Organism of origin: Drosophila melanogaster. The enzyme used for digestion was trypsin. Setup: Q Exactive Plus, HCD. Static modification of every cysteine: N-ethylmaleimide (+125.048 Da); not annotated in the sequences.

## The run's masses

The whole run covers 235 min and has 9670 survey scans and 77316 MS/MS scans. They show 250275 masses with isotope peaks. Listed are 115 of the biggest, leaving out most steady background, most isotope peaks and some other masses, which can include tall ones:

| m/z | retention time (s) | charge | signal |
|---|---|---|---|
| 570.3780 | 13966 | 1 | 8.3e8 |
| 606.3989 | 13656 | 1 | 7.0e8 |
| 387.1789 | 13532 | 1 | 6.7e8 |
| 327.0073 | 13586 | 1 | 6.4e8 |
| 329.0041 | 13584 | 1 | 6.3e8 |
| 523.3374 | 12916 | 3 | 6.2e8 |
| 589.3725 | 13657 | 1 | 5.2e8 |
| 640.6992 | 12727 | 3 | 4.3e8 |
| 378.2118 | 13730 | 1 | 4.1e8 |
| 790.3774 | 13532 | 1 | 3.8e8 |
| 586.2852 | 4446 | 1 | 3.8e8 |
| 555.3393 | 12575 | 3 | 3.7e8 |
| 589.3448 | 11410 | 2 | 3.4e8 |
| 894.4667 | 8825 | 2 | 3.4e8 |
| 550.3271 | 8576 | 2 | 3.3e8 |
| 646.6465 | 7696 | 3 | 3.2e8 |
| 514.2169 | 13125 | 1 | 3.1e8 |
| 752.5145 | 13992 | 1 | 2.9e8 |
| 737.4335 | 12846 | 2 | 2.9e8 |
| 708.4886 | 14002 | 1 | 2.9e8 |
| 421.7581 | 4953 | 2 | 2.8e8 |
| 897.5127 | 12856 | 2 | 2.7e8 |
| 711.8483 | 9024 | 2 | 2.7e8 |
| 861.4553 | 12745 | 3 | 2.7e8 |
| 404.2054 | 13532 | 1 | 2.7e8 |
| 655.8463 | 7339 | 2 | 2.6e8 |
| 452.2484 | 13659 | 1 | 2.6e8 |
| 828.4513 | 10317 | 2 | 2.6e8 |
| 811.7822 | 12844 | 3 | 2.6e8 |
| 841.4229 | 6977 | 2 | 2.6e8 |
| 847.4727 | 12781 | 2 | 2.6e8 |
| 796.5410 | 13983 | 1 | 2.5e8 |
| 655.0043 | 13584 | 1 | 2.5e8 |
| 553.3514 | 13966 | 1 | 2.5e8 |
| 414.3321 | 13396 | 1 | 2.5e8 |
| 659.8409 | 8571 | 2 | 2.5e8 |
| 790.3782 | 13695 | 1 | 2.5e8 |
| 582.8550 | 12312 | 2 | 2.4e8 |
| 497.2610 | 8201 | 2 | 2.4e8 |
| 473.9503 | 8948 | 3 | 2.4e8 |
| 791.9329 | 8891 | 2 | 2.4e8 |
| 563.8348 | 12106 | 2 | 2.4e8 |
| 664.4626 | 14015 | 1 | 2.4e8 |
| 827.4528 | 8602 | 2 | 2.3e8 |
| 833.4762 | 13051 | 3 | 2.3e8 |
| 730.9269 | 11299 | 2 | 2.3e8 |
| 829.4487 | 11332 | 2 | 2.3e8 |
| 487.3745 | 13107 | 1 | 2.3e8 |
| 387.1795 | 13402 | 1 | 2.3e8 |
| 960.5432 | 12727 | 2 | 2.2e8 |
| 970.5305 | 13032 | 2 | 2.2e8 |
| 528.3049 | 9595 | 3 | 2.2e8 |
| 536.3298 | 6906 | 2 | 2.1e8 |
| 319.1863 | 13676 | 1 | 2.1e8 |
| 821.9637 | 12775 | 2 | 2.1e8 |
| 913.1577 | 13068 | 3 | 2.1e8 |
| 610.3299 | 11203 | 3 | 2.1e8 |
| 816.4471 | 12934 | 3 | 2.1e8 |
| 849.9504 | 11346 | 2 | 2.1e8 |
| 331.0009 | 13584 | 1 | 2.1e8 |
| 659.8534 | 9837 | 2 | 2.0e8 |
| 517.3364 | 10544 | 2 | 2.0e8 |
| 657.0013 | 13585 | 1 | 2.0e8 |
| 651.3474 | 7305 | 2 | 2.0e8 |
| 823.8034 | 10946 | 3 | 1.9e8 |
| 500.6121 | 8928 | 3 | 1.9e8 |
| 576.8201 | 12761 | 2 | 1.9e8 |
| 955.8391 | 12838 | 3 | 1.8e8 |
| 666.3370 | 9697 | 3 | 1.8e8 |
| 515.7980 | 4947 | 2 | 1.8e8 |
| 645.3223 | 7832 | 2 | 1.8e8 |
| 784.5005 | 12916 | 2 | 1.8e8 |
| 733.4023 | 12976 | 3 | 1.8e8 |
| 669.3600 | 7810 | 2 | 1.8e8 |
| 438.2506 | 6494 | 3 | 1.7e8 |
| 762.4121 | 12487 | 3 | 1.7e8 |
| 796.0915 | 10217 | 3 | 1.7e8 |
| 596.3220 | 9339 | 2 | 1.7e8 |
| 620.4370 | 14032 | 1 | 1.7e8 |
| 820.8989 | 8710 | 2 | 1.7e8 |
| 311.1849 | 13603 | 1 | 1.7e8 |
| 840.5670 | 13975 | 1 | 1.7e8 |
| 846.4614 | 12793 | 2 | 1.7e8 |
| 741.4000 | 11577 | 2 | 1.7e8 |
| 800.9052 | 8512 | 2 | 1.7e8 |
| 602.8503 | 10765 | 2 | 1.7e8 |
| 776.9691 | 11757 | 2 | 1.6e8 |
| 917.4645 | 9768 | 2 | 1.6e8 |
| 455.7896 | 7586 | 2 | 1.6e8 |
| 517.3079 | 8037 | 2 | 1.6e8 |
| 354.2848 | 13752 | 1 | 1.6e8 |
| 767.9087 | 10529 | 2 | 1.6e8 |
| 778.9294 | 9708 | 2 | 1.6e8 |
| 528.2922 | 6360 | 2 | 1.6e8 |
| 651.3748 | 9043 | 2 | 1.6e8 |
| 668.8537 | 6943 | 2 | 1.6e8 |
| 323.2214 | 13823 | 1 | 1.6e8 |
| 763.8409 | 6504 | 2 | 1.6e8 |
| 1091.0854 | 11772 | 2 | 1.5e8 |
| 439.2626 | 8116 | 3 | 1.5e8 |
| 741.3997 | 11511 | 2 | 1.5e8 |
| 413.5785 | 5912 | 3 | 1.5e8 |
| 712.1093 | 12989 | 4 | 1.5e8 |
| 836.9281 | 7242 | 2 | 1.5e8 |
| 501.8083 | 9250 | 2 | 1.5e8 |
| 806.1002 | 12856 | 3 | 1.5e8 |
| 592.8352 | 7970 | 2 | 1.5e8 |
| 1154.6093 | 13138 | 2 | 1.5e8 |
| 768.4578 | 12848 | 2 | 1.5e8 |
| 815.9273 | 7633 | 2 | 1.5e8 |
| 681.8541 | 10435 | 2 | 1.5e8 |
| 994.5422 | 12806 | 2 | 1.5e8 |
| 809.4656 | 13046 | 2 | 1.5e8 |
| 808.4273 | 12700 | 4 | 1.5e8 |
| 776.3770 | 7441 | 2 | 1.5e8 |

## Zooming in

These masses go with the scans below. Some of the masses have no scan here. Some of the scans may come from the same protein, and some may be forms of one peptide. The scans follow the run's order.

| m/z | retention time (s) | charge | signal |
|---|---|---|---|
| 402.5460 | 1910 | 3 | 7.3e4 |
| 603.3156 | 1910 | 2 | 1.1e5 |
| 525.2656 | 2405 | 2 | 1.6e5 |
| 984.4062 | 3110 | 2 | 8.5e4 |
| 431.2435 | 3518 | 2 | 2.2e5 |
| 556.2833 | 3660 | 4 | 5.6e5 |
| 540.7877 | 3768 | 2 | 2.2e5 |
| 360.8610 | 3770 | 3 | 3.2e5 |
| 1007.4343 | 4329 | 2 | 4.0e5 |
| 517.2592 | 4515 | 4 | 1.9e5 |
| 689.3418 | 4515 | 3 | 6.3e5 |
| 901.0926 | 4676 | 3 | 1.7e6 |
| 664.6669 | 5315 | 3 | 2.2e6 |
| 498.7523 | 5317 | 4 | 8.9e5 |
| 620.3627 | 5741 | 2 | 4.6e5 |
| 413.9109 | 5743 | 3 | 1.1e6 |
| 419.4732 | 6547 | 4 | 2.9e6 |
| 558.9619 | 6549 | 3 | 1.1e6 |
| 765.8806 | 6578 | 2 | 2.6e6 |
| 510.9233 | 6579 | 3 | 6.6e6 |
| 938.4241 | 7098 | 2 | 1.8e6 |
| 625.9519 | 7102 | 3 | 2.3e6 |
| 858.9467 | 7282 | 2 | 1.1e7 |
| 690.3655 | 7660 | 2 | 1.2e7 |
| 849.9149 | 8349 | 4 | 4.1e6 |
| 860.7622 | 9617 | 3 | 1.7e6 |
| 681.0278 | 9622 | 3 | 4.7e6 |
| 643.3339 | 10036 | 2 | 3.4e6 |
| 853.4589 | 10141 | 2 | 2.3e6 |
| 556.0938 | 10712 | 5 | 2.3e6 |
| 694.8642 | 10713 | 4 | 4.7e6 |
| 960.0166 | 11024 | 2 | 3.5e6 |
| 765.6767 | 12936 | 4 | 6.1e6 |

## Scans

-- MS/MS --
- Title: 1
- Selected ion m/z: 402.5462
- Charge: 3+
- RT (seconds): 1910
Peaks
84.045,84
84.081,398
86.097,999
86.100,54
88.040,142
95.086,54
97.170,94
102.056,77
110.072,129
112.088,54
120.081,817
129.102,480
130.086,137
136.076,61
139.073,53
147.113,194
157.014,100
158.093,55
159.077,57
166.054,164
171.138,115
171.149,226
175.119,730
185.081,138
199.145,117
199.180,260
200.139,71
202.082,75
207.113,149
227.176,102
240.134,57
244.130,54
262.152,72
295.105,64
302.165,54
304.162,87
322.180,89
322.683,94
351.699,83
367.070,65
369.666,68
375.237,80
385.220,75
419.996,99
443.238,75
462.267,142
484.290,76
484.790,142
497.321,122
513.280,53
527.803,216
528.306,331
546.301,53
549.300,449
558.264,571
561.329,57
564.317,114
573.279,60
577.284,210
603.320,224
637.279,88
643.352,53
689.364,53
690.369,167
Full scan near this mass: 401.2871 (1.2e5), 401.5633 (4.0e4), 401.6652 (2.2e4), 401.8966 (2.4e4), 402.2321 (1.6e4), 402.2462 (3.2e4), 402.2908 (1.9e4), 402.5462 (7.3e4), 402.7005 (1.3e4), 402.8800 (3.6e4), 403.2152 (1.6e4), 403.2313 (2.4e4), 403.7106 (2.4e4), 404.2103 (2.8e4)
Best candidate: RASQDVSSLSR
Reliability: very strong
Also possible: none close
Assignments:
84.045: Q-NH3 immonium
86.097: L/I immonium
88.040: D immonium
112.088: R-NH3 immonium
158.093: b3^2
175.119: y1
262.152: y2
375.237: y3
443.238: b4
462.267: y4
549.300: y5
558.264: b5
603.320: parent^2

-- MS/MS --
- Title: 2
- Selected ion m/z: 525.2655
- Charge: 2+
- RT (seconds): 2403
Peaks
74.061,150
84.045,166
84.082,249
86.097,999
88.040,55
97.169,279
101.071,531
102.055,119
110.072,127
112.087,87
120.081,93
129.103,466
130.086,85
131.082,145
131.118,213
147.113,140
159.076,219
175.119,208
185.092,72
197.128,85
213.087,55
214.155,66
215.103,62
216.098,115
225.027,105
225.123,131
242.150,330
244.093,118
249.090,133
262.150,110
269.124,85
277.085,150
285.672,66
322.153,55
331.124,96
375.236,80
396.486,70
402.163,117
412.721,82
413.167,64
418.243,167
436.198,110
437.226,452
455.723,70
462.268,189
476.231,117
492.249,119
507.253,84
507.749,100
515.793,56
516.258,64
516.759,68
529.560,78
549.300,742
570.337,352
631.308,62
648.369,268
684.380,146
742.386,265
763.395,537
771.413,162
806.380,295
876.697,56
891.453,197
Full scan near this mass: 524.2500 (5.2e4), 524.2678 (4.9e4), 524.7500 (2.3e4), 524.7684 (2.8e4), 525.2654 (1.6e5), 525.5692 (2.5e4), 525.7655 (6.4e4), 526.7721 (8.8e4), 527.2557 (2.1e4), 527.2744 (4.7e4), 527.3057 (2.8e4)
Compared with scan 1, this peptide measures about 156.10 Da lighter. Recurring here: scan 1's y1, y2, y3, y4 and y5. Shifted by that mass: scan 1's b5 to 402.163 (b4 here).
Best candidate: ASQDVSSLSR
Reliability: very strong
Also possible: none close
Assignments:
84.045: Q-NH3 immonium
86.097: L/I immonium
88.040: D immonium
101.071: Q immonium
112.087: R-NH3 immonium
131.082: a2
159.076: b2
175.119: y1
262.150: y2
269.124: b3-H2O
331.124: SQD internal
375.236: y3
402.163: b4
437.226: y8-H2O^2
462.268: y4
516.258: parent-H2O^2
516.759: parent-H2O^2+i
549.300: y5
648.369: y6
763.395: y7
891.453: y8

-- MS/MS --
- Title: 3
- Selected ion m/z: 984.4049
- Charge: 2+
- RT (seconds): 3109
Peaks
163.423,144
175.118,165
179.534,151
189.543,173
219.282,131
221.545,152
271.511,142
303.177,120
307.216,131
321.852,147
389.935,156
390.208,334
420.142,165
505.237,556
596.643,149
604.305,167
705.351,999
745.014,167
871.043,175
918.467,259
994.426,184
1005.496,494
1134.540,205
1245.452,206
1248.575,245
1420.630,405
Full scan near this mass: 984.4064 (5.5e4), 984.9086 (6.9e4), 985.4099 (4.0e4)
Best candidate: SSEDEGDNESNVTVDSGAR
Reliability: very strong
Also possible: none close
Assignments:
175.118: y1
303.177: y3
390.208: y4
505.237: y5
604.305: y6
705.351: y7
918.467: y9
1005.496: y10
1134.540: y11
1245.452: b12-H2O
1248.575: y12
1420.630: y14

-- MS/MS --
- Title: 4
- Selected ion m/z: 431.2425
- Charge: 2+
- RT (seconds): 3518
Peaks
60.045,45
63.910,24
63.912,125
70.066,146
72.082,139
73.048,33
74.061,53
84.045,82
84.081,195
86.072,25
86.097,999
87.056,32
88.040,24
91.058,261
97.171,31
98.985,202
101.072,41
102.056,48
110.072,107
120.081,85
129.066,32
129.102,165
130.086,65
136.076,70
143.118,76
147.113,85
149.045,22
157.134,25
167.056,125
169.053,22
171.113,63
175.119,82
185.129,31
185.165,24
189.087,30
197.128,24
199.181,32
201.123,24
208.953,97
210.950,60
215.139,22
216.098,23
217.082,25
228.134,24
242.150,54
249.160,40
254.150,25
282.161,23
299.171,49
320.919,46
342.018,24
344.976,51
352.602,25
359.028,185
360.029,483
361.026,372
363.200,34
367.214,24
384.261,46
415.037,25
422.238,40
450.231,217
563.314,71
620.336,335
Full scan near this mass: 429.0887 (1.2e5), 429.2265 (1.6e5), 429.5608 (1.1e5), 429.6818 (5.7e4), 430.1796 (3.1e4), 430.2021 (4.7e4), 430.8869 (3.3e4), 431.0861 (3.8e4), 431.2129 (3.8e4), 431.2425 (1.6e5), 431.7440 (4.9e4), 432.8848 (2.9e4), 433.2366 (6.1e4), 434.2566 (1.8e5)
Best candidate: AGLGLSSTR
Reliability: very strong
Also possible: none close
Assignments:
60.045: S immonium
74.061: T immonium
86.097: L/I immonium
101.072: a2
129.066: b2
175.119: y1
228.134: GLG internal
242.150: b3
282.161: y5^2
299.171: b4
363.200: y3
367.214: y7^2
422.238: parent-H2O^2
450.231: y4
563.314: y5
620.336: y6

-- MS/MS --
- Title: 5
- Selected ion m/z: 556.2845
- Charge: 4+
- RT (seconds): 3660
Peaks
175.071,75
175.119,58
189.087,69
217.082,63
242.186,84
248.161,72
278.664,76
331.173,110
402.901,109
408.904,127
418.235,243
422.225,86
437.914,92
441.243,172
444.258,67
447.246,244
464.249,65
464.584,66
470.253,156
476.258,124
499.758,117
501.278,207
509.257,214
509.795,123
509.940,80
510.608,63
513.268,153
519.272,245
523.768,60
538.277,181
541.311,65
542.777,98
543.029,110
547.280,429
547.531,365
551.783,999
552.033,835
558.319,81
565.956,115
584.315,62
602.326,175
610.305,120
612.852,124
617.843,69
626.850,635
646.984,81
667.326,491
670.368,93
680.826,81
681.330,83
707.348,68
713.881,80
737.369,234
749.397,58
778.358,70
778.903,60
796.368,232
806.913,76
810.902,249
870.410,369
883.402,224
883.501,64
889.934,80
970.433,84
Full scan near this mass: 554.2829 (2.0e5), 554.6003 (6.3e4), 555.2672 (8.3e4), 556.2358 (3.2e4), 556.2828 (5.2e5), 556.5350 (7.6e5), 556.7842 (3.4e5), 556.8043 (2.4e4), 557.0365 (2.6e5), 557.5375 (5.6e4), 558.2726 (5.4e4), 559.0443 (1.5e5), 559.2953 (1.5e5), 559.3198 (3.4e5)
Best candidate: RSSIGTFIRPHSSEGTSSSTK
Reliability: very strong
Also possible: none close
Assignments:
175.071: SS internal
189.087: TS internal
217.082: SE internal
248.161: y2
331.173: b3
418.235: b11^3
422.225: y4
444.258: b4
447.246: b12^3
476.258: b13^3
501.278: b5
509.257: y5
509.795: b9^2
519.272: b14^3
538.277: b15^3
551.783: parent-H2O^4
552.033: parent-NH3^4
558.319: b10^2
584.315: b6-H2O
602.326: b6
610.305: y6
617.843: b11-H2O^2
626.850: b11^2
667.326: y7
670.368: b12^2
680.826: y13^2
681.330: y13^2+i
713.881: b13^2
737.369: y14^2
749.397: b7
778.358: y8-H2O
796.368: y8
806.913: b15^2
810.902: y15^2
883.402: y9
889.934: y17^2
970.433: y10

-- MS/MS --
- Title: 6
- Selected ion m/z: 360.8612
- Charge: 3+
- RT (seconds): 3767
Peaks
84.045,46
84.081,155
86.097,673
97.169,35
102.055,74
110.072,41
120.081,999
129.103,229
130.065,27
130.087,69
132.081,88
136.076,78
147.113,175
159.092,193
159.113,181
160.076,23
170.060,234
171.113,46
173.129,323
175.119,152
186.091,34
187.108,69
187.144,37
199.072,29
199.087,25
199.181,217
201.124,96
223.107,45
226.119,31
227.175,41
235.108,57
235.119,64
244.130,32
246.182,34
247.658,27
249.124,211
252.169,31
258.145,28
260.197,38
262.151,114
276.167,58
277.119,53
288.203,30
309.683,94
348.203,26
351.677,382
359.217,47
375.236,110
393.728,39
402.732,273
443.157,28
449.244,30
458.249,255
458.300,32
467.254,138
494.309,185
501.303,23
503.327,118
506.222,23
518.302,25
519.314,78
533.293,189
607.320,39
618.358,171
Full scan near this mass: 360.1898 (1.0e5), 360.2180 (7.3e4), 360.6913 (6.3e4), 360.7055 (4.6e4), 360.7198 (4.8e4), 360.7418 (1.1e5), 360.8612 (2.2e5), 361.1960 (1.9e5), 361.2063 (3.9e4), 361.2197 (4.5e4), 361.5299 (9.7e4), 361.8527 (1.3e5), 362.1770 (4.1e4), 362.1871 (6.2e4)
Best candidate: FESVDKLSR
Reliability: very strong
Also possible: none close
Assignments:
84.045: E-H2O immonium
84.081: K-NH3 immonium
86.097: L/I immonium
102.055: E immonium
120.081: F immonium
159.113: SV-CO internal
173.129: LS-CO internal
175.119: y1
187.108: SV internal
201.124: LS internal
244.130: DK internal
249.124: a2
252.169: y4^2
262.151: y2
277.119: b2
309.683: y5^2
359.217: y6^2
375.236: y3
393.728: y7-H2O^2
402.732: y7^2
458.249: y8-H2O^2
467.254: y8^2
503.327: y4
618.358: y5

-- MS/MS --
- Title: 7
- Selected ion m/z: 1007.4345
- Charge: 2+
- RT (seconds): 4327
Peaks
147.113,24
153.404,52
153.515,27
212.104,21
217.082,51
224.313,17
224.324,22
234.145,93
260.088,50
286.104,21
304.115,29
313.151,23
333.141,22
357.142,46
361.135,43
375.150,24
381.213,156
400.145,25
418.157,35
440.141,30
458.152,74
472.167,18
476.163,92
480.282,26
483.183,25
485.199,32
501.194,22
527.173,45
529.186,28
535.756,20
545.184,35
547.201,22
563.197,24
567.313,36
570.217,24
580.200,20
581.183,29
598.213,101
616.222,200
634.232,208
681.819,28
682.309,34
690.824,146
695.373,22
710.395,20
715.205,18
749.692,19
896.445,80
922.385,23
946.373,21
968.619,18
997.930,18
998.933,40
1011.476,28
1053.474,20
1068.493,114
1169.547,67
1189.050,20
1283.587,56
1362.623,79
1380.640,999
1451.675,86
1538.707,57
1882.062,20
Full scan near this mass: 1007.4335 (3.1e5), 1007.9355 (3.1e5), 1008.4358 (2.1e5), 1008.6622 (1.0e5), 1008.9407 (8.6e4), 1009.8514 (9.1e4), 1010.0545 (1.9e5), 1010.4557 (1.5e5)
Best candidate: SGDTDSAPNTGDSNQSVFSK
Reliability: very strong
Also possible: none close
Assignments:
147.113: y1
212.104: PN internal
217.082: DT internal
234.145: y2
260.088: b3
286.104: TDS-H2O internal
304.115: TDS internal
313.151: PNT internal
333.141: a4
361.135: b4
375.150: TDSA internal
381.213: y3
458.152: b5-H2O
476.163: b5
480.282: y4
485.199: PNTGD internal
545.184: b6-H2O
563.197: b6
567.313: y5
616.222: b7-H2O
634.232: b7
681.819: y13-H2O^2
682.309: y13-NH3^2
690.824: y13^2
695.373: y6
896.445: y8
946.373: b10
1011.476: y9
1068.493: y10
1169.547: y11
1283.587: y12
1362.623: y13-H2O
1380.640: y13
1451.675: y14
1538.707: y15

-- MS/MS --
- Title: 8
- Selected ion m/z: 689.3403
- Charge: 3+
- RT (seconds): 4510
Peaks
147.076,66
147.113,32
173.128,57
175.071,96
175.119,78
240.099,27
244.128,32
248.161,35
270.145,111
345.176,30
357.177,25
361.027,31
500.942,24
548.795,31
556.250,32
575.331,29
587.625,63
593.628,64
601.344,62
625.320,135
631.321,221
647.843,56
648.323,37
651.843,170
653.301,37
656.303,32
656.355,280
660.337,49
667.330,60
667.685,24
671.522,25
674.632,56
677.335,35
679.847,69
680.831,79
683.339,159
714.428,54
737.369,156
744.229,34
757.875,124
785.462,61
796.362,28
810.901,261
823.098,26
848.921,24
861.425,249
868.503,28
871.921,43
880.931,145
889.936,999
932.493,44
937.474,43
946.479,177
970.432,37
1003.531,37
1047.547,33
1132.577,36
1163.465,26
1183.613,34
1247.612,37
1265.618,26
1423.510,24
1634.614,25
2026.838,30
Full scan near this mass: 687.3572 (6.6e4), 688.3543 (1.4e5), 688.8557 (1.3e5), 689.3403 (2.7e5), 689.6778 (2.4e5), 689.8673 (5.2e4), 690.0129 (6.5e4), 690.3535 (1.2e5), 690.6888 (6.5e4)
Relative to scan 5, this peptide measures about 156.11 Da lighter. Shared peaks include scan 5's y2, y7, y8, y10, y13^2, y14^2, y15^2 and y17^2. Shifted by that mass, divided by the ion's charge: scan 5's b5 to 345.176 (b4 here), b11^2 to 548.795 (b10^2 here).
Best candidate: SSIGTFIRPHSSEGTSSSTK
Reliability: very strong
Also possible: none close
Assignments:
147.076: a2
147.113: y1
175.071: b2
248.161: y2
270.145: b3-H2O
345.176: b4
548.795: b10^2
593.628: y17^3
631.321: y18^3
660.337: y19^3
667.330: y7
680.831: y13^2
683.339: parent-H2O^3
737.369: y14^2
796.362: y8
810.901: y15^2
861.425: y16^2
880.931: y17-H2O^2
889.936: y17^2
937.474: y18-H2O^2
946.479: y18^2
970.432: y10
1183.613: b11

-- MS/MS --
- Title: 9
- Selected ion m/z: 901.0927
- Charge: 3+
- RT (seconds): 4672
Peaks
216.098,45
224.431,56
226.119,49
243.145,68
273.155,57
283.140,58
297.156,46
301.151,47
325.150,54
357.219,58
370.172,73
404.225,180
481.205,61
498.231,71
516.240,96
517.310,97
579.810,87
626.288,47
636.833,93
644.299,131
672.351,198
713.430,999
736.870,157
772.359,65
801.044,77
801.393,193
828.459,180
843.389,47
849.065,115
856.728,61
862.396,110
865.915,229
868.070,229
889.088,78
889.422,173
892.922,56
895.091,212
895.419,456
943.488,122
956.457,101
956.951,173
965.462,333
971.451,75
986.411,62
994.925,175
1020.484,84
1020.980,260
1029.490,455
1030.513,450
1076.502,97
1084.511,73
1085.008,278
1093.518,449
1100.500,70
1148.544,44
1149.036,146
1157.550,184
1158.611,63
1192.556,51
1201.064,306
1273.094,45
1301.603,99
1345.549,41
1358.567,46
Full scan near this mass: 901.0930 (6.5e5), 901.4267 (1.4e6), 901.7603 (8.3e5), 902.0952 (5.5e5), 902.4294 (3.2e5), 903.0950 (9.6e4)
Best candidate: VGGSSQQQQAEEEANKSDDPVITQR
Reliability: very strong
Also possible: none close
Assignments:
216.098: SQ internal
243.145: NK internal
273.155: a4
283.140: b4-H2O
301.151: b4
357.219: y6^2
370.172: b5-H2O
404.225: y3
498.231: b6-H2O
516.240: b6
517.310: y4
579.810: y10^2
626.288: b7-H2O
636.833: y11^2
644.299: b7
672.351: y12^2
713.430: y6
736.870: y13^2
772.359: b8
801.393: y14^2
828.459: y7
849.065: y23^3
865.915: y15^2
868.070: y24^3
892.922: y16-NH3^2
895.091: parent-H2O^3
895.419: parent-NH3^3
943.488: y8
956.457: y17-H2O^2
956.951: y17-NH3^2
965.462: y17^2
971.451: b10
986.411: b19-NH3^2
994.925: b19^2
1020.484: y18-H2O^2
1020.980: y18-NH3^2
1029.490: y18^2
1030.513: y9
1084.511: y19-H2O^2
1085.008: y19-NH3^2
1093.518: y19^2
1100.500: b11
1148.544: y20-H2O^2
1149.036: y20-NH3^2
1157.550: y20^2
1158.611: y10
1192.556: y21-NH3^2
1201.064: y21^2
1273.094: y23^2
1301.603: y24^2

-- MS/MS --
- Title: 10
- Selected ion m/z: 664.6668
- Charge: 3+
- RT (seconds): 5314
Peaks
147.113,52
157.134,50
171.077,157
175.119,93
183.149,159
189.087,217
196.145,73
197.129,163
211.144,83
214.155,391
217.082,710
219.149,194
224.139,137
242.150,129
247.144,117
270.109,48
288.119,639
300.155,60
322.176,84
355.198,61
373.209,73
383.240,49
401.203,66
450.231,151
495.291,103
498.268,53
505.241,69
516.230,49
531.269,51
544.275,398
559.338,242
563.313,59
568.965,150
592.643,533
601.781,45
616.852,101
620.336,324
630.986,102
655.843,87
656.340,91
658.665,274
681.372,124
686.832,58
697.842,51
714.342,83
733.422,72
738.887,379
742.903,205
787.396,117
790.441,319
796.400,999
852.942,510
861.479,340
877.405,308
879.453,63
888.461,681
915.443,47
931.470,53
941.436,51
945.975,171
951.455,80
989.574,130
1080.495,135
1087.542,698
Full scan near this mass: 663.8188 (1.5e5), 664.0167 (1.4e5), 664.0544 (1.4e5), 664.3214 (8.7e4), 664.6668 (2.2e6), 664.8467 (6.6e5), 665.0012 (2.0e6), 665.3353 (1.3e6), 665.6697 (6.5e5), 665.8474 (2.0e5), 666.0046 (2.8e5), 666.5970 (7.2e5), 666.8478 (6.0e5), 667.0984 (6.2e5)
Compared with scan 4, the neutral mass is about 1130.51 Da heavier. Shared peaks include scan 4's y1, y4, y5 and y6.
Best candidate: TDALDDEDKKAGLGLSSTR
Reliability: very strong
Also possible: none close
Assignments:
175.119: y1
189.087: a2
217.082: b2
242.150: AGL internal
270.109: b3-H2O
288.119: b3
300.155: DAL internal
373.209: a4
401.203: b4
450.231: y4
495.291: y10^2
516.230: b5
559.338: y11^2
563.313: y5
568.965: y16^3
592.643: y17^3
601.781: b11^2
616.852: y12^2
620.336: y6
630.986: y18^3
658.665: parent-H2O^3
681.372: y13^2
686.832: b13^2
733.422: y7
738.887: y14^2
787.396: y15-H2O^2
790.441: y8
796.400: y15^2
852.942: y16^2
861.479: y9
879.453: y17-H2O^2
888.461: y17^2
945.975: y18^2
989.574: y10

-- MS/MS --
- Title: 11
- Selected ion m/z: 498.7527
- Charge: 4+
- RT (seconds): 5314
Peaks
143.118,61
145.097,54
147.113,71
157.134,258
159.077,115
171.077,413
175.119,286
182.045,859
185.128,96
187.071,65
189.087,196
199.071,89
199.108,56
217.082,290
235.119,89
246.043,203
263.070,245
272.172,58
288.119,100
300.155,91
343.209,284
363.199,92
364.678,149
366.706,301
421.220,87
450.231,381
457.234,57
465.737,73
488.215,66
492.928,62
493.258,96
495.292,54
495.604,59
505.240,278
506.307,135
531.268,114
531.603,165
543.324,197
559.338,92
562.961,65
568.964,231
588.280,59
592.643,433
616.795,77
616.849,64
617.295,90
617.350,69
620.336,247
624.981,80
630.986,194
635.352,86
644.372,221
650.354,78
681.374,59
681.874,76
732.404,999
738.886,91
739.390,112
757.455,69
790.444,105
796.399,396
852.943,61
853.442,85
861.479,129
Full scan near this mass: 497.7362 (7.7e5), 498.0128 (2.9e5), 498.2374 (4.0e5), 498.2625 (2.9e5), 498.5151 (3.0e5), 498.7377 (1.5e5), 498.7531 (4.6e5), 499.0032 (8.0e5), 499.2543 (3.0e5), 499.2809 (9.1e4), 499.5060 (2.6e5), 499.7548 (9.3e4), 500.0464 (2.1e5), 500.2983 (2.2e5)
The same neutral mass as scan 10, at another charge and at about the same time. Recurring here: scan 10's y12^2, y13^2, y14^2, y15^2, y16^2, y16^3, y17^3 and y18^3.
Best candidate: TDALDDEDKKAGLGLSSTR
Reliability: very strong
Also possible: none close
Assignments:
175.119: y1
189.087: a2
199.071: b2-H2O
217.082: b2
288.119: b3
300.155: DAL internal
363.199: y3
450.231: y4
492.928: y14^3
493.258: y14^3+i
495.292: y10^2
531.268: y15^3
531.603: y15^3+i
559.338: y11^2
568.964: y16^3
592.643: y17^3
616.849: y12^2
617.350: y12^2+i
620.336: y6
630.986: y18^3
681.374: y13^2
681.874: y13^2+i
738.886: y14^2
739.390: y14^2+i
790.444: y8
796.399: y15^2
852.943: y16^2
853.442: y16^2+i
861.479: y9

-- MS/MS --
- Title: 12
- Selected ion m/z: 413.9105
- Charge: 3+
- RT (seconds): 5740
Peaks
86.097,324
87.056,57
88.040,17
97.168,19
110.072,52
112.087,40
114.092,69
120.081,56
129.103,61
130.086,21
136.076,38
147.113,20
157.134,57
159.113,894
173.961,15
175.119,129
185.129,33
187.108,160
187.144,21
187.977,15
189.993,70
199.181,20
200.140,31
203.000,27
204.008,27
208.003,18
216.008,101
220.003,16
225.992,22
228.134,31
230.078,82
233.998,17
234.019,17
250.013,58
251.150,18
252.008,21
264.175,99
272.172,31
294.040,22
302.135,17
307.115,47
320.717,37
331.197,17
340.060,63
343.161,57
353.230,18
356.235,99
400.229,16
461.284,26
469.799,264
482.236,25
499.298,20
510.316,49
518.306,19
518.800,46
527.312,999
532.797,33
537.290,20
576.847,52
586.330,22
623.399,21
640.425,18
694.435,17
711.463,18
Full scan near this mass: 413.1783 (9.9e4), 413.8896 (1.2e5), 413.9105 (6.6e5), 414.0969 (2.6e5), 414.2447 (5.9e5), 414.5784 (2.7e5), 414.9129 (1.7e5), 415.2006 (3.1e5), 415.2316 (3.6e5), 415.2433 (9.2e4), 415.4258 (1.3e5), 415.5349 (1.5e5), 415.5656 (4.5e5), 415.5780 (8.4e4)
Best candidate: SVDNLAIPVRR
Reliability: very strong
Also possible: none close
Assignments:
86.097: L/I immonium
87.056: N immonium
88.040: D immonium
112.087: R-NH3 immonium
157.134: LA-CO internal
159.113: a2
175.119: y1
185.129: LA internal
187.108: b2
200.140: NL-CO internal
228.134: NL internal
230.078: DN internal
264.175: y4^2
302.135: b3
320.717: y5^2
343.161: DNL internal
353.230: PVR internal
356.235: y6^2
461.284: y8-NH3^2
469.799: y8^2
510.316: y4-NH3
518.306: y9-H2O^2
518.800: y9-NH3^2
527.312: y9^2
576.847: y10^2
623.399: y5-NH3
640.425: y5
694.435: y6-NH3
711.463: y6

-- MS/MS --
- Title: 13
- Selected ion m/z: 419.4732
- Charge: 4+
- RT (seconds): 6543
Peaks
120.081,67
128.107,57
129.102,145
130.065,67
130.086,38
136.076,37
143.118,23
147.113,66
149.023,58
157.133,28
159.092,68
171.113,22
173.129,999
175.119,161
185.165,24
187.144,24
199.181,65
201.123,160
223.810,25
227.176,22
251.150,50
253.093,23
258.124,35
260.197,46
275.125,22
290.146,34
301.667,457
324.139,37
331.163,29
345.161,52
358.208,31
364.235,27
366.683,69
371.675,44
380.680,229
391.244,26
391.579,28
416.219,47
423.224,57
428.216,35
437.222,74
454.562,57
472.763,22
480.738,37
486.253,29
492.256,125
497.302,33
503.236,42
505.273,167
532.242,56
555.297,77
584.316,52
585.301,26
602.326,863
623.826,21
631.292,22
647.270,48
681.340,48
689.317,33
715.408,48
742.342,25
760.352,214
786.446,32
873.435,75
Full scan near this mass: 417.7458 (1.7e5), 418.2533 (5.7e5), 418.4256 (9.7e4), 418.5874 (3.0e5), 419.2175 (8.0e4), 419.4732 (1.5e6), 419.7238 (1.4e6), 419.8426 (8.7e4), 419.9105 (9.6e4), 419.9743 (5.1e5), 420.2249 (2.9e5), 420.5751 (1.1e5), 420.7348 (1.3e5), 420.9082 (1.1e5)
Best candidate: SLLDHHWAIPSKDR
Reliability: very strong
Also possible: none close
Assignments:
159.092: W immonium
173.129: a2
175.119: y1
199.181: LL-CO internal
201.123: b2
227.176: LL internal
253.093: DH internal
258.124: WA internal
275.125: HH internal
290.146: y2
301.667: y5^2
331.163: SKD internal
358.208: y6^2
416.219: y10^3
428.216: PSKD internal
454.562: y11^3
480.738: b8^2
492.256: y12^3
503.236: LDHH internal
505.273: y4
532.242: HHWA internal
555.297: y9^2
584.316: y5-H2O
585.301: y5-NH3
602.326: y5
623.826: y10^2
681.340: y11^2
715.408: y6
786.446: y7

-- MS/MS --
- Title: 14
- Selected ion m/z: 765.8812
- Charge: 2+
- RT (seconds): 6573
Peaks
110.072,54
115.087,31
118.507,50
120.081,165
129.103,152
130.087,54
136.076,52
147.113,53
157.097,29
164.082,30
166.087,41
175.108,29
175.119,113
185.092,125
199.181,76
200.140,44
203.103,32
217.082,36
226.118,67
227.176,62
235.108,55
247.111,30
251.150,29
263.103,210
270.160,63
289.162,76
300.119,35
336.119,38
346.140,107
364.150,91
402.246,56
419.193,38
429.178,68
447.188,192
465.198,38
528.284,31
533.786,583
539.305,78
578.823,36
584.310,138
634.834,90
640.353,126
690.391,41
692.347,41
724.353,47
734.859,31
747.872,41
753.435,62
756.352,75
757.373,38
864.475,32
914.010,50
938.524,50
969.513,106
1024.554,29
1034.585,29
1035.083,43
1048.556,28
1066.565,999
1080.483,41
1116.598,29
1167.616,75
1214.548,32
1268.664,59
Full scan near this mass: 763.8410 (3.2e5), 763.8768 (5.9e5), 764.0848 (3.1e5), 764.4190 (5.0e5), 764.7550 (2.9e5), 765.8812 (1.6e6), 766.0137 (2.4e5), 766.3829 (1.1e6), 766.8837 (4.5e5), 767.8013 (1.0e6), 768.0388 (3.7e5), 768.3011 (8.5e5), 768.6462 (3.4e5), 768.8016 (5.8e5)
Best candidate: FDTTPSELTHLNR
Reliability: very strong
Also possible: none close
Assignments:
110.072: H immonium
120.081: F immonium
157.097: PS-CO internal
175.108: TT-CO internal
175.119: y1
185.092: PS internal
203.103: TT internal
217.082: DT internal
235.108: a2
251.150: HL internal
263.103: b2
289.162: y2
346.140: b3-H2O
364.150: b3
402.246: y3
447.188: b4-H2O
465.198: b4
533.786: y9^2
539.305: y4
584.310: y10^2
634.834: y11^2
640.353: y5
692.347: y12^2
753.435: y6
757.373: parent-NH3^2
864.475: y7-H2O
969.513: y8
1048.556: y9-H2O
1066.565: y9
1167.616: y10
1268.664: y11

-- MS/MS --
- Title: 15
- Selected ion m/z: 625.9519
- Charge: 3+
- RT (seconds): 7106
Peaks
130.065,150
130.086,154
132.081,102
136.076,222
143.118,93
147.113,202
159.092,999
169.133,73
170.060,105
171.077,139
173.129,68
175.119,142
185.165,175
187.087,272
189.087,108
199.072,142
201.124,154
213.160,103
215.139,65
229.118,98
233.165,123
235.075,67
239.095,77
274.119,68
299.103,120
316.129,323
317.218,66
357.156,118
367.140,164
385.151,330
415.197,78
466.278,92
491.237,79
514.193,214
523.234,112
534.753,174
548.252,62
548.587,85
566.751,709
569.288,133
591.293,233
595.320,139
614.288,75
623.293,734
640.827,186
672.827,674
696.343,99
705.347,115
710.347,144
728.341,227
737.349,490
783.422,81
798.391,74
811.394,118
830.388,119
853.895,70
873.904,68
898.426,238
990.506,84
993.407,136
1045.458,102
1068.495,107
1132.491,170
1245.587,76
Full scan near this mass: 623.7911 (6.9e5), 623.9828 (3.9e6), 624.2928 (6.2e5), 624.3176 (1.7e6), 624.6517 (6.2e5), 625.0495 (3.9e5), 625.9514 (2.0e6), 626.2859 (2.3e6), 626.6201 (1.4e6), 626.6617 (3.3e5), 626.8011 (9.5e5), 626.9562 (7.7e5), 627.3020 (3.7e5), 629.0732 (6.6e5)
Best candidate: ESWEVLSM(ox)STDEYRK
Reliability: very strong
Also possible: none close
Assignments:
130.086: y1-NH3
136.076: Y immonium
147.113: y1
159.092: W immonium
173.129: LS-CO internal
185.165: VL-CO internal
189.087: a2
199.072: b2-H2O
201.124: LS internal
213.160: VL internal
229.118: EV internal
235.075: SM(ox) internal
274.119: SW internal
316.129: WE internal
385.151: b3-H2O
415.197: WEV internal
466.278: y3
491.237: y8-CH4SO^2
514.193: b4-H2O
523.234: y8^2
534.753: y9-CH4SO^2
566.751: y9^2
591.293: y10-CH4SO^2
595.320: y4
614.288: y10-H2O^2
623.293: y10^2
640.827: y11-CH4SO^2
672.827: y11^2
705.347: y12-CH4SO^2
710.347: y5
728.341: y12-H2O^2
737.349: y12^2
798.391: y13-CH4SO^2
811.394: y6
830.388: y13^2
873.904: y14^2
898.426: y7
1045.458: y8
1068.495: y9-CH4SO
1132.491: y9
1245.587: y10

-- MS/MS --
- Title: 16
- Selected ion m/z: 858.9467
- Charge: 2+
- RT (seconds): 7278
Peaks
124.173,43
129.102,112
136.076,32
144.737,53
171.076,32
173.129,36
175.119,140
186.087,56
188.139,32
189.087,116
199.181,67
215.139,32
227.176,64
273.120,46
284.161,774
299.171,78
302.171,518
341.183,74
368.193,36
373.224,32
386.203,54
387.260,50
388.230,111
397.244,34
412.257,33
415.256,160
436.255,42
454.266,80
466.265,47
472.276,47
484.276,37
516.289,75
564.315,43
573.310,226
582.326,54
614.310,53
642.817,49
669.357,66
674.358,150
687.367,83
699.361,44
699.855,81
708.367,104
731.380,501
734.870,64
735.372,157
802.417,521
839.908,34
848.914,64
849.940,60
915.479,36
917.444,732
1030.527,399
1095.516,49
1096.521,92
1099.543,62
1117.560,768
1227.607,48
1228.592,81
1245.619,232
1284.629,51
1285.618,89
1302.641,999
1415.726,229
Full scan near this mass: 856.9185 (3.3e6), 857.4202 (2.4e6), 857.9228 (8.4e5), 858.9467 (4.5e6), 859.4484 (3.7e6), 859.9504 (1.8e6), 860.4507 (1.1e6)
Best candidate: STILGQSLDAGTGGAGGVR
Reliability: very strong
Also possible: none close
Assignments:
171.076: b2-H2O
175.119: y1
186.087: GQ internal
189.087: b2
199.181: IL-CO internal
215.139: TI internal
227.176: IL internal
273.120: GQS internal
284.161: b3-H2O
299.171: LGQ internal
302.171: b3
386.203: LGQS internal
387.260: a4
388.230: y4
397.244: b4-H2O
412.257: ILGQ internal
415.256: b4
454.266: b5-H2O
472.276: b5
516.289: y6
573.310: y7
582.326: b6-H2O
614.310: y14-H2O^2
642.817: y15-H2O^2
669.357: b7-H2O
674.358: y8
687.367: b7
699.361: y16-H2O^2
699.855: y16-NH3^2
708.367: y16^2
731.380: y9
802.417: y10
849.940: parent-H2O^2
915.479: b9
917.444: y11
1030.527: y12
1099.543: y13-H2O
1117.560: y13
1227.607: y14-H2O
1228.592: y14-NH3
1245.619: y14
1284.629: y15-H2O
1285.618: y15-NH3
1302.641: y15
1415.726: y16

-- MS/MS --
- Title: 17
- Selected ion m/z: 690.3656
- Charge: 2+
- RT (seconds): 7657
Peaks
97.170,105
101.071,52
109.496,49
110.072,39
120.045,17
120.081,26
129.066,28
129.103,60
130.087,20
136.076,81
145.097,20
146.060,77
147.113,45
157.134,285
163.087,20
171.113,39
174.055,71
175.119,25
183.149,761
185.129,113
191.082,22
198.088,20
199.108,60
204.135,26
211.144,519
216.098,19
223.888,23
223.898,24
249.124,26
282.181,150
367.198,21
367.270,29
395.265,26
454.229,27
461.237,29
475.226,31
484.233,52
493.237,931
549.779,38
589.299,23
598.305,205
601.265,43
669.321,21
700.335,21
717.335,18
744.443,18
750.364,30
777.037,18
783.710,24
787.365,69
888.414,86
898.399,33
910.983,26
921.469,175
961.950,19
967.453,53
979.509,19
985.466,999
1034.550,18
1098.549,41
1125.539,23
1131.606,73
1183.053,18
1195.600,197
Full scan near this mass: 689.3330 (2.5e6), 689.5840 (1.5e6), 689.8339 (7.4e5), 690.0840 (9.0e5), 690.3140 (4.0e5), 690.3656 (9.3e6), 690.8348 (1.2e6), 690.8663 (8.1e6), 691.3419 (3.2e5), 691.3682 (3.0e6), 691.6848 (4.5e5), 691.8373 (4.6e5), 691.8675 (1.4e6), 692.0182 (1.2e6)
Best candidate: AIPLPTSVM(ox)SYGK
Reliability: very strong
Also possible: none close
Assignments:
129.103: y1-H2O
130.087: y1-NH3
136.076: Y immonium
147.113: y1
157.134: a2
171.113: PT-CO internal
183.149: IP-CO internal
185.129: b2
199.108: PT internal
204.135: y2
211.144: IP internal
282.181: b3
367.198: y3
367.270: a4
395.265: b4
454.229: y4
461.237: y9-CH4SO^2
484.233: y9-H2O^2
493.237: y9^2
549.779: y10^2
589.299: y11-H2O^2
598.305: y11^2
601.265: y5
700.335: y6
787.365: y7
888.414: y8
921.469: y9-CH4SO
967.453: y9-H2O
985.466: y9
1034.550: y10-CH4SO
1098.549: y10
1131.606: y11-CH4SO
1195.600: y11

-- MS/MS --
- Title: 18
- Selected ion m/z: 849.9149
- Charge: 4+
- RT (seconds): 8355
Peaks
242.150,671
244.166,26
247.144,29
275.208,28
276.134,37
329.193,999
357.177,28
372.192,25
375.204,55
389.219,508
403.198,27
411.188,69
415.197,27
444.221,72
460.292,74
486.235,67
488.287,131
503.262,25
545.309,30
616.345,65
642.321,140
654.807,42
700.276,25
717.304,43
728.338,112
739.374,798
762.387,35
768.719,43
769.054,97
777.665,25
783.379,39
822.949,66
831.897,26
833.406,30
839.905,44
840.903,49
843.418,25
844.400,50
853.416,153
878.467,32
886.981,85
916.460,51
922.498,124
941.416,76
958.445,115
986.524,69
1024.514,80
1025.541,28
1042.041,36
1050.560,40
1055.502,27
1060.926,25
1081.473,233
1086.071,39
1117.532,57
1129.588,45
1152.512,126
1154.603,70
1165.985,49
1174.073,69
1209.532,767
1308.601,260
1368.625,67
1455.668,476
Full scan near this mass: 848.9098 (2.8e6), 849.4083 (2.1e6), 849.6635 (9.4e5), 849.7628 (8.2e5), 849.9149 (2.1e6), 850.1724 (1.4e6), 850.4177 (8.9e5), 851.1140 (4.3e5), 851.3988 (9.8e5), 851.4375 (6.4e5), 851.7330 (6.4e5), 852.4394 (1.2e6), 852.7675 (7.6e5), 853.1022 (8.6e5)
Best candidate: TSSVSFSVDDEAAQQAQAQSAALAVTDKQADKK selected as M+1
Reliability: weak
Also possible: TSSVSFSVDDEAAQ(deam)QAQAQSAALAVTDKQADKK, very weak
A deamidated peptide is hard to tell from a heavier isotope of the unmodified one.
Assignments, taking the likeliest candidate:
275.208: y2
357.177: b4-H2O
822.949: y16^2
878.467: y17-NH3^2
886.981: y17^2
922.498: y18^2
986.524: y19^2
1042.041: y20-NH3^2
1050.560: y20^2
1086.071: y21^2

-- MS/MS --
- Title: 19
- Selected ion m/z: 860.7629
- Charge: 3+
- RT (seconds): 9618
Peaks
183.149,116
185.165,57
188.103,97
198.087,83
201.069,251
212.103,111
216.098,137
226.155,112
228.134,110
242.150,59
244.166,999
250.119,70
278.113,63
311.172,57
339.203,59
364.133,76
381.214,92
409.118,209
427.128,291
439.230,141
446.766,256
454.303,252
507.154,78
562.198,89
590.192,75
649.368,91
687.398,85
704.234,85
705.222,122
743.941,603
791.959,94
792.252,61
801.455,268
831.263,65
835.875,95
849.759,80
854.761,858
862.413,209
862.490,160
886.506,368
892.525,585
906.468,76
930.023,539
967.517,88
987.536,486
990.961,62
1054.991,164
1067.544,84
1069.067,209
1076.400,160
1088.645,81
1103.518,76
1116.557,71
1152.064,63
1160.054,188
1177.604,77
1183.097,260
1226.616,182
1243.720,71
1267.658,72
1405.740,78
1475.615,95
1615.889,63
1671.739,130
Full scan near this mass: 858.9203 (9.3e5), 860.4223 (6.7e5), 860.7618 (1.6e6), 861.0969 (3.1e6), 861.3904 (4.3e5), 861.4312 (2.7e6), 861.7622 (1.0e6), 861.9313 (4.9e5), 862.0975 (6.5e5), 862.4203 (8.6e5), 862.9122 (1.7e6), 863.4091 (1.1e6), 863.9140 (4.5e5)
Best candidate: QSCYDSGIDIREPVPNVQPIPK
Reliability: very strong
Also possible: none close
Assignments:
188.103: a2
198.087: b2-H2O
212.103: PN internal
216.098: b2
226.155: y2-H2O
228.134: VQ internal
244.166: y2
311.172: VPN internal
339.203: QPI internal
427.128: b3-NH3
439.230: PNVQ internal
446.766: y8^2
454.303: y4
507.154: CYD internal
590.192: b4-NH3
649.368: PNVQPI internal
687.398: y12^2
704.234: b5-H2O
705.222: b5-NH3
743.941: y13^2
792.252: b6-NH3
801.455: y14^2
835.875: b14-H2O^2
854.761: parent-H2O^3
886.506: y16^2
892.525: y8
930.023: y17^2
987.536: y18^2
990.961: b17-H2O^2
1054.991: b18-H2O^2
1069.067: y19^2
1076.400: b9-H2O
1088.645: y10
1103.518: b19-H2O^2
1160.054: b20-H2O^2
1183.097: y20^2
1226.616: y21^2
1475.615: b12-NH3
1671.739: b14-NH3

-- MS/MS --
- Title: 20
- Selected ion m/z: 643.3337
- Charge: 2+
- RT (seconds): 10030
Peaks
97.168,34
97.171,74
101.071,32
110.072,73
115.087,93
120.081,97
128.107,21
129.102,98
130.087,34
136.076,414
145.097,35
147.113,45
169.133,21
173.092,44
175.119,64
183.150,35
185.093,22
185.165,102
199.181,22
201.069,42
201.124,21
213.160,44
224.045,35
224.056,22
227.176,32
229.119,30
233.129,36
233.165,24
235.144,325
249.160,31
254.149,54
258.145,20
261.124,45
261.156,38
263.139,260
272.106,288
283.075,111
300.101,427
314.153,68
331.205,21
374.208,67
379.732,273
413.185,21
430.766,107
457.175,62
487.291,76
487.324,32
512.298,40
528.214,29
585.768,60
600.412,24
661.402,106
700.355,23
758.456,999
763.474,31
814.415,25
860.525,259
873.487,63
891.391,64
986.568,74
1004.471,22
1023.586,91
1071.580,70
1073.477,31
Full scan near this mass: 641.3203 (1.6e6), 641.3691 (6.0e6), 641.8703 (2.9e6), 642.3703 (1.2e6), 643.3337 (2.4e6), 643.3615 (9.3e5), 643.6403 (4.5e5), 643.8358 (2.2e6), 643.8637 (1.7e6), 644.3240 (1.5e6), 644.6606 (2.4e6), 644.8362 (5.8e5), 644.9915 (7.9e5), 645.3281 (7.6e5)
Best candidate: ACLDPPLYLR
Reliability: very strong
Also possible: none close
Assignments:
136.076: Y immonium
175.119: y1
201.124: LD-CO internal
229.119: LD internal
272.106: a2
300.101: b2
331.205: y5^2
374.208: PLY internal
379.732: y6^2
413.185: b3
457.175: CLD internal
487.291: PLYL internal
528.214: b4
661.402: y5
758.456: y6
873.487: y7
986.568: y8
Apparently also in the isolation window: VYYPYLLINK/2 at m/z 643.36, with y1 147.113, y2 261.156, b2 263.139, y4 487.324, y5 600.412, y6 763.474, y7 860.525, y8 1023.586

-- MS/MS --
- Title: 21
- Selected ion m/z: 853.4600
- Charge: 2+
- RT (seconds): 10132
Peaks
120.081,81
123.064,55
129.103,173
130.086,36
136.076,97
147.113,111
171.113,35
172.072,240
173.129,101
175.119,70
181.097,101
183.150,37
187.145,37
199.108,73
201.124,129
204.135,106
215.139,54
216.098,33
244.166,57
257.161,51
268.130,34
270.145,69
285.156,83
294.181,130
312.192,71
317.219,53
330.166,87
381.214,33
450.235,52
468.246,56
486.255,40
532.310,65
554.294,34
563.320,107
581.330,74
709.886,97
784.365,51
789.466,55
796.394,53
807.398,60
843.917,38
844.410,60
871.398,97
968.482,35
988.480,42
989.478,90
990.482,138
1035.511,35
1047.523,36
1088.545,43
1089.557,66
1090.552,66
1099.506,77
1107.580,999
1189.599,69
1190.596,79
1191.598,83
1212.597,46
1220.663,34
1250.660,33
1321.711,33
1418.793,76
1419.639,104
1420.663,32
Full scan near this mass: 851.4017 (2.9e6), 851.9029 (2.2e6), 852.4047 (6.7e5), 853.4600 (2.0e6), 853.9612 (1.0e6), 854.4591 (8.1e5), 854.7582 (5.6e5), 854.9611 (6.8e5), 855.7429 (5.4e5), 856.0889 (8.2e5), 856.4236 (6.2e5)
Best candidate: SSLPTIPTISYTVGNR
Reliability: strong
Also possible: none close
Assignments:
136.076: Y immonium
175.119: y1
270.145: b3-H2O
294.181: LPT-H2O internal
312.192: LPT internal
468.246: b5-H2O
486.255: b5
554.294: y10^2
581.330: b6-H2O
709.886: y13^2
796.394: y7
1090.552: y10-NH3
1107.580: y10
1220.663: y11
1321.711: y12

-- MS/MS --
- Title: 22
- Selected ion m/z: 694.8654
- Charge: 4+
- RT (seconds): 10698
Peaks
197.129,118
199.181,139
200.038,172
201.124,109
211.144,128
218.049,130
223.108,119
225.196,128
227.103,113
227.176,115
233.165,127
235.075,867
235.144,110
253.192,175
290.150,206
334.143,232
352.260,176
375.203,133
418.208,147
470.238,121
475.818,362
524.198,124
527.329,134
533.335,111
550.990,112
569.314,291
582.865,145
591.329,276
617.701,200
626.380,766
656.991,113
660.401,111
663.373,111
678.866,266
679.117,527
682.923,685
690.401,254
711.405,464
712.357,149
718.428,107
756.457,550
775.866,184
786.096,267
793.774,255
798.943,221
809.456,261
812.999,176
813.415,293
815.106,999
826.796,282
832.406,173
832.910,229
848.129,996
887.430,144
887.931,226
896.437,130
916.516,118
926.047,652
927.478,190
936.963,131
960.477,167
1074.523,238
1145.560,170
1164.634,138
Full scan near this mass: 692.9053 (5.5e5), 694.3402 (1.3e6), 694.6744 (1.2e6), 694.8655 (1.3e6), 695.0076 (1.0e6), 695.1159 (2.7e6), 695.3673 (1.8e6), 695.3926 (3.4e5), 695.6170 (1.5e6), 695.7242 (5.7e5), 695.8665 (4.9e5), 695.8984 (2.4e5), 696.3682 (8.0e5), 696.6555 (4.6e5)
Best candidate: SM(ox)VSM(ox)DDKPELFISVDKLIPRPAR
Reliability: very strong
Also possible: none close
Assignments:
199.181: LI-CO internal
201.124: IS internal
211.144: IP internal
227.103: PE internal
227.176: LI internal
235.075: b2
334.143: b3
475.818: y8^2
533.335: y9^2
582.865: y10^2
617.701: y16^3
626.380: y11^2
660.401: y17^3
678.866: parent-CH4SO^4
679.117: parent-CH4SO^4+i
682.923: y12^2
756.457: y13^2
786.096: y20^3
812.999: y14^2
815.106: y21^3
848.129: y22^3
926.047: y16^2

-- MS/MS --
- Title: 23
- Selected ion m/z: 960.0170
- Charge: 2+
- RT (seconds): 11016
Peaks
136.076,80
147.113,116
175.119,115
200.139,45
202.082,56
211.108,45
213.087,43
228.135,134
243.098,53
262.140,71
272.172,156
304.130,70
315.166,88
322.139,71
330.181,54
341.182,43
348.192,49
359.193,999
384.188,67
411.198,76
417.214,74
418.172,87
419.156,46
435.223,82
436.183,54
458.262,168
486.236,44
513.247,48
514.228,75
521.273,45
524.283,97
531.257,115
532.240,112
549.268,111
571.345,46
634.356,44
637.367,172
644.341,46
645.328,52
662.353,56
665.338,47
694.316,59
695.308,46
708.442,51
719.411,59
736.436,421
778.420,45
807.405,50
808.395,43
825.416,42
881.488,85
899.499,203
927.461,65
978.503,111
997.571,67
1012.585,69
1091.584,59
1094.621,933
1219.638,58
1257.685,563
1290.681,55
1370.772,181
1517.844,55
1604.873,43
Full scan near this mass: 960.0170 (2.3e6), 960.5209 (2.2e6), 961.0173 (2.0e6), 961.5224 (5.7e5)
Best candidate: LNSSFIYPGQQLLVPDK
Reliability: very strong
Also possible: none close
Assignments:
136.076: Y immonium
147.113: y1
200.139: a2
202.082: NS internal
211.108: b2-NH3
213.087: PD internal
228.135: b2
262.140: y2
304.130: SSF-H2O internal
315.166: b3
322.139: SSF internal
330.181: SFI-H2O internal
341.182: y3-H2O
348.192: SFI internal
359.193: y3
384.188: b4-H2O
411.198: PGQQ internal
435.223: SSFI internal
436.183: NSSF internal
458.262: y4
521.273: a5
524.283: PGQQL internal
531.257: b5-H2O
532.240: b5-NH3
549.268: b5
571.345: y5
634.356: a6
637.367: PGQQLL internal
644.341: b6-H2O
645.328: b6-NH3
662.353: b6
807.405: b7-H2O
808.395: b7-NH3
825.416: b7
997.571: y9
1094.621: y10
1257.685: y11
1370.772: y12
1517.844: y13
1604.873: y14

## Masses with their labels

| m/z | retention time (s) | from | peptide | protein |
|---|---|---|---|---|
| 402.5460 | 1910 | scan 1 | RASQDVSSLSR | mtd |
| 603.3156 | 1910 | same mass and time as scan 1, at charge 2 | RASQDVSSLSR | mtd |
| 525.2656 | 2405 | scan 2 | ASQDVSSLSR | mtd |
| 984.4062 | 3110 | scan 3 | SSEDEGDNESNVTVDSGAR | mtd |
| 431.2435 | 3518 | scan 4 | AGLGLSSTR | mtd |
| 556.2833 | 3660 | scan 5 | RSSIGTFIRPHSSEGTSSSTK | mtd |
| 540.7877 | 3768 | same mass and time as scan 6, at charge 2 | FESVDKLSR | mtd |
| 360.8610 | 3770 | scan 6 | FESVDKLSR | mtd |
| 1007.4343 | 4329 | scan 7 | SGDTDSAPNTGDSNQSVFSK | mtd |
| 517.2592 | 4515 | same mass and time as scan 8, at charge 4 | SSIGTFIRPHSSEGTSSSTK | mtd |
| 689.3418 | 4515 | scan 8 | SSIGTFIRPHSSEGTSSSTK | mtd |
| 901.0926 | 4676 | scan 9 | VGGSSQQQQAEEEANKSDDPVITQR | mtd |
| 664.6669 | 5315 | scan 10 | TDALDDEDKKAGLGLSSTR | mtd |
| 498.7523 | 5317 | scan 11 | TDALDDEDKKAGLGLSSTR | mtd |
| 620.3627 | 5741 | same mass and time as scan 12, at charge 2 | SVDNLAIPVRR | mtd |
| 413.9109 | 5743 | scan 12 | SVDNLAIPVRR | mtd |
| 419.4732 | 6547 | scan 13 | SLLDHHWAIPSKDR | mtd |
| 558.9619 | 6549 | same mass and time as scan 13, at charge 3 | SLLDHHWAIPSKDR | mtd |
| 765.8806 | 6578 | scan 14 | FDTTPSELTHLNR | mtd |
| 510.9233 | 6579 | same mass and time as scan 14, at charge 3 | FDTTPSELTHLNR | mtd |
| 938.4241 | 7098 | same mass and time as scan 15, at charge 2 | ESWEVLSM(ox)STDEYRK | a variant or close relative of mtd |
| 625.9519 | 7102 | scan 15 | ESWEVLSM(ox)STDEYRK | a variant or close relative of mtd |
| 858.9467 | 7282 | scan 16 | STILGQSLDAGTGGAGGVR | mtd |
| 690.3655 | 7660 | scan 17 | AIPLPTSVM(ox)SYGK | mtd |
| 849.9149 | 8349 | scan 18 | TSSVSFSVDDEAAQQAQAQSAALAVTDKQADKK selected as M+1 (only a guess) | mtd, if the peptide is right |
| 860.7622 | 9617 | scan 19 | QSCYDSGIDIREPVPNVQPIPK | mtd |
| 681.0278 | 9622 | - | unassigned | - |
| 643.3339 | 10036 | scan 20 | ACLDPPLYLR | mtd |
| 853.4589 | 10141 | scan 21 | SSLPTIPTISYTVGNR | mtd |
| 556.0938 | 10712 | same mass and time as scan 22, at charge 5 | SM(ox)VSM(ox)DDKPELFISVDKLIPRPAR | mtd |
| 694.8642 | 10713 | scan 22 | SM(ox)VSM(ox)DDKPELFISVDKLIPRPAR | mtd |
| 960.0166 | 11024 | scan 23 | LNSSFIYPGQQLLVPDK | mtd |
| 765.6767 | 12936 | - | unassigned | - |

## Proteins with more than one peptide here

- Scans 1, 2, 3, 4, 5, 6, 7, 8, 9, 10, 11, 12, 13, 14, 15, 16, 17, 19, 20, 21, 22 and 23: 21 peptides of Oxidation resistance protein 1 (mtd, A0A0B4K620) or of its close relatives. Scan 18 may belong here too.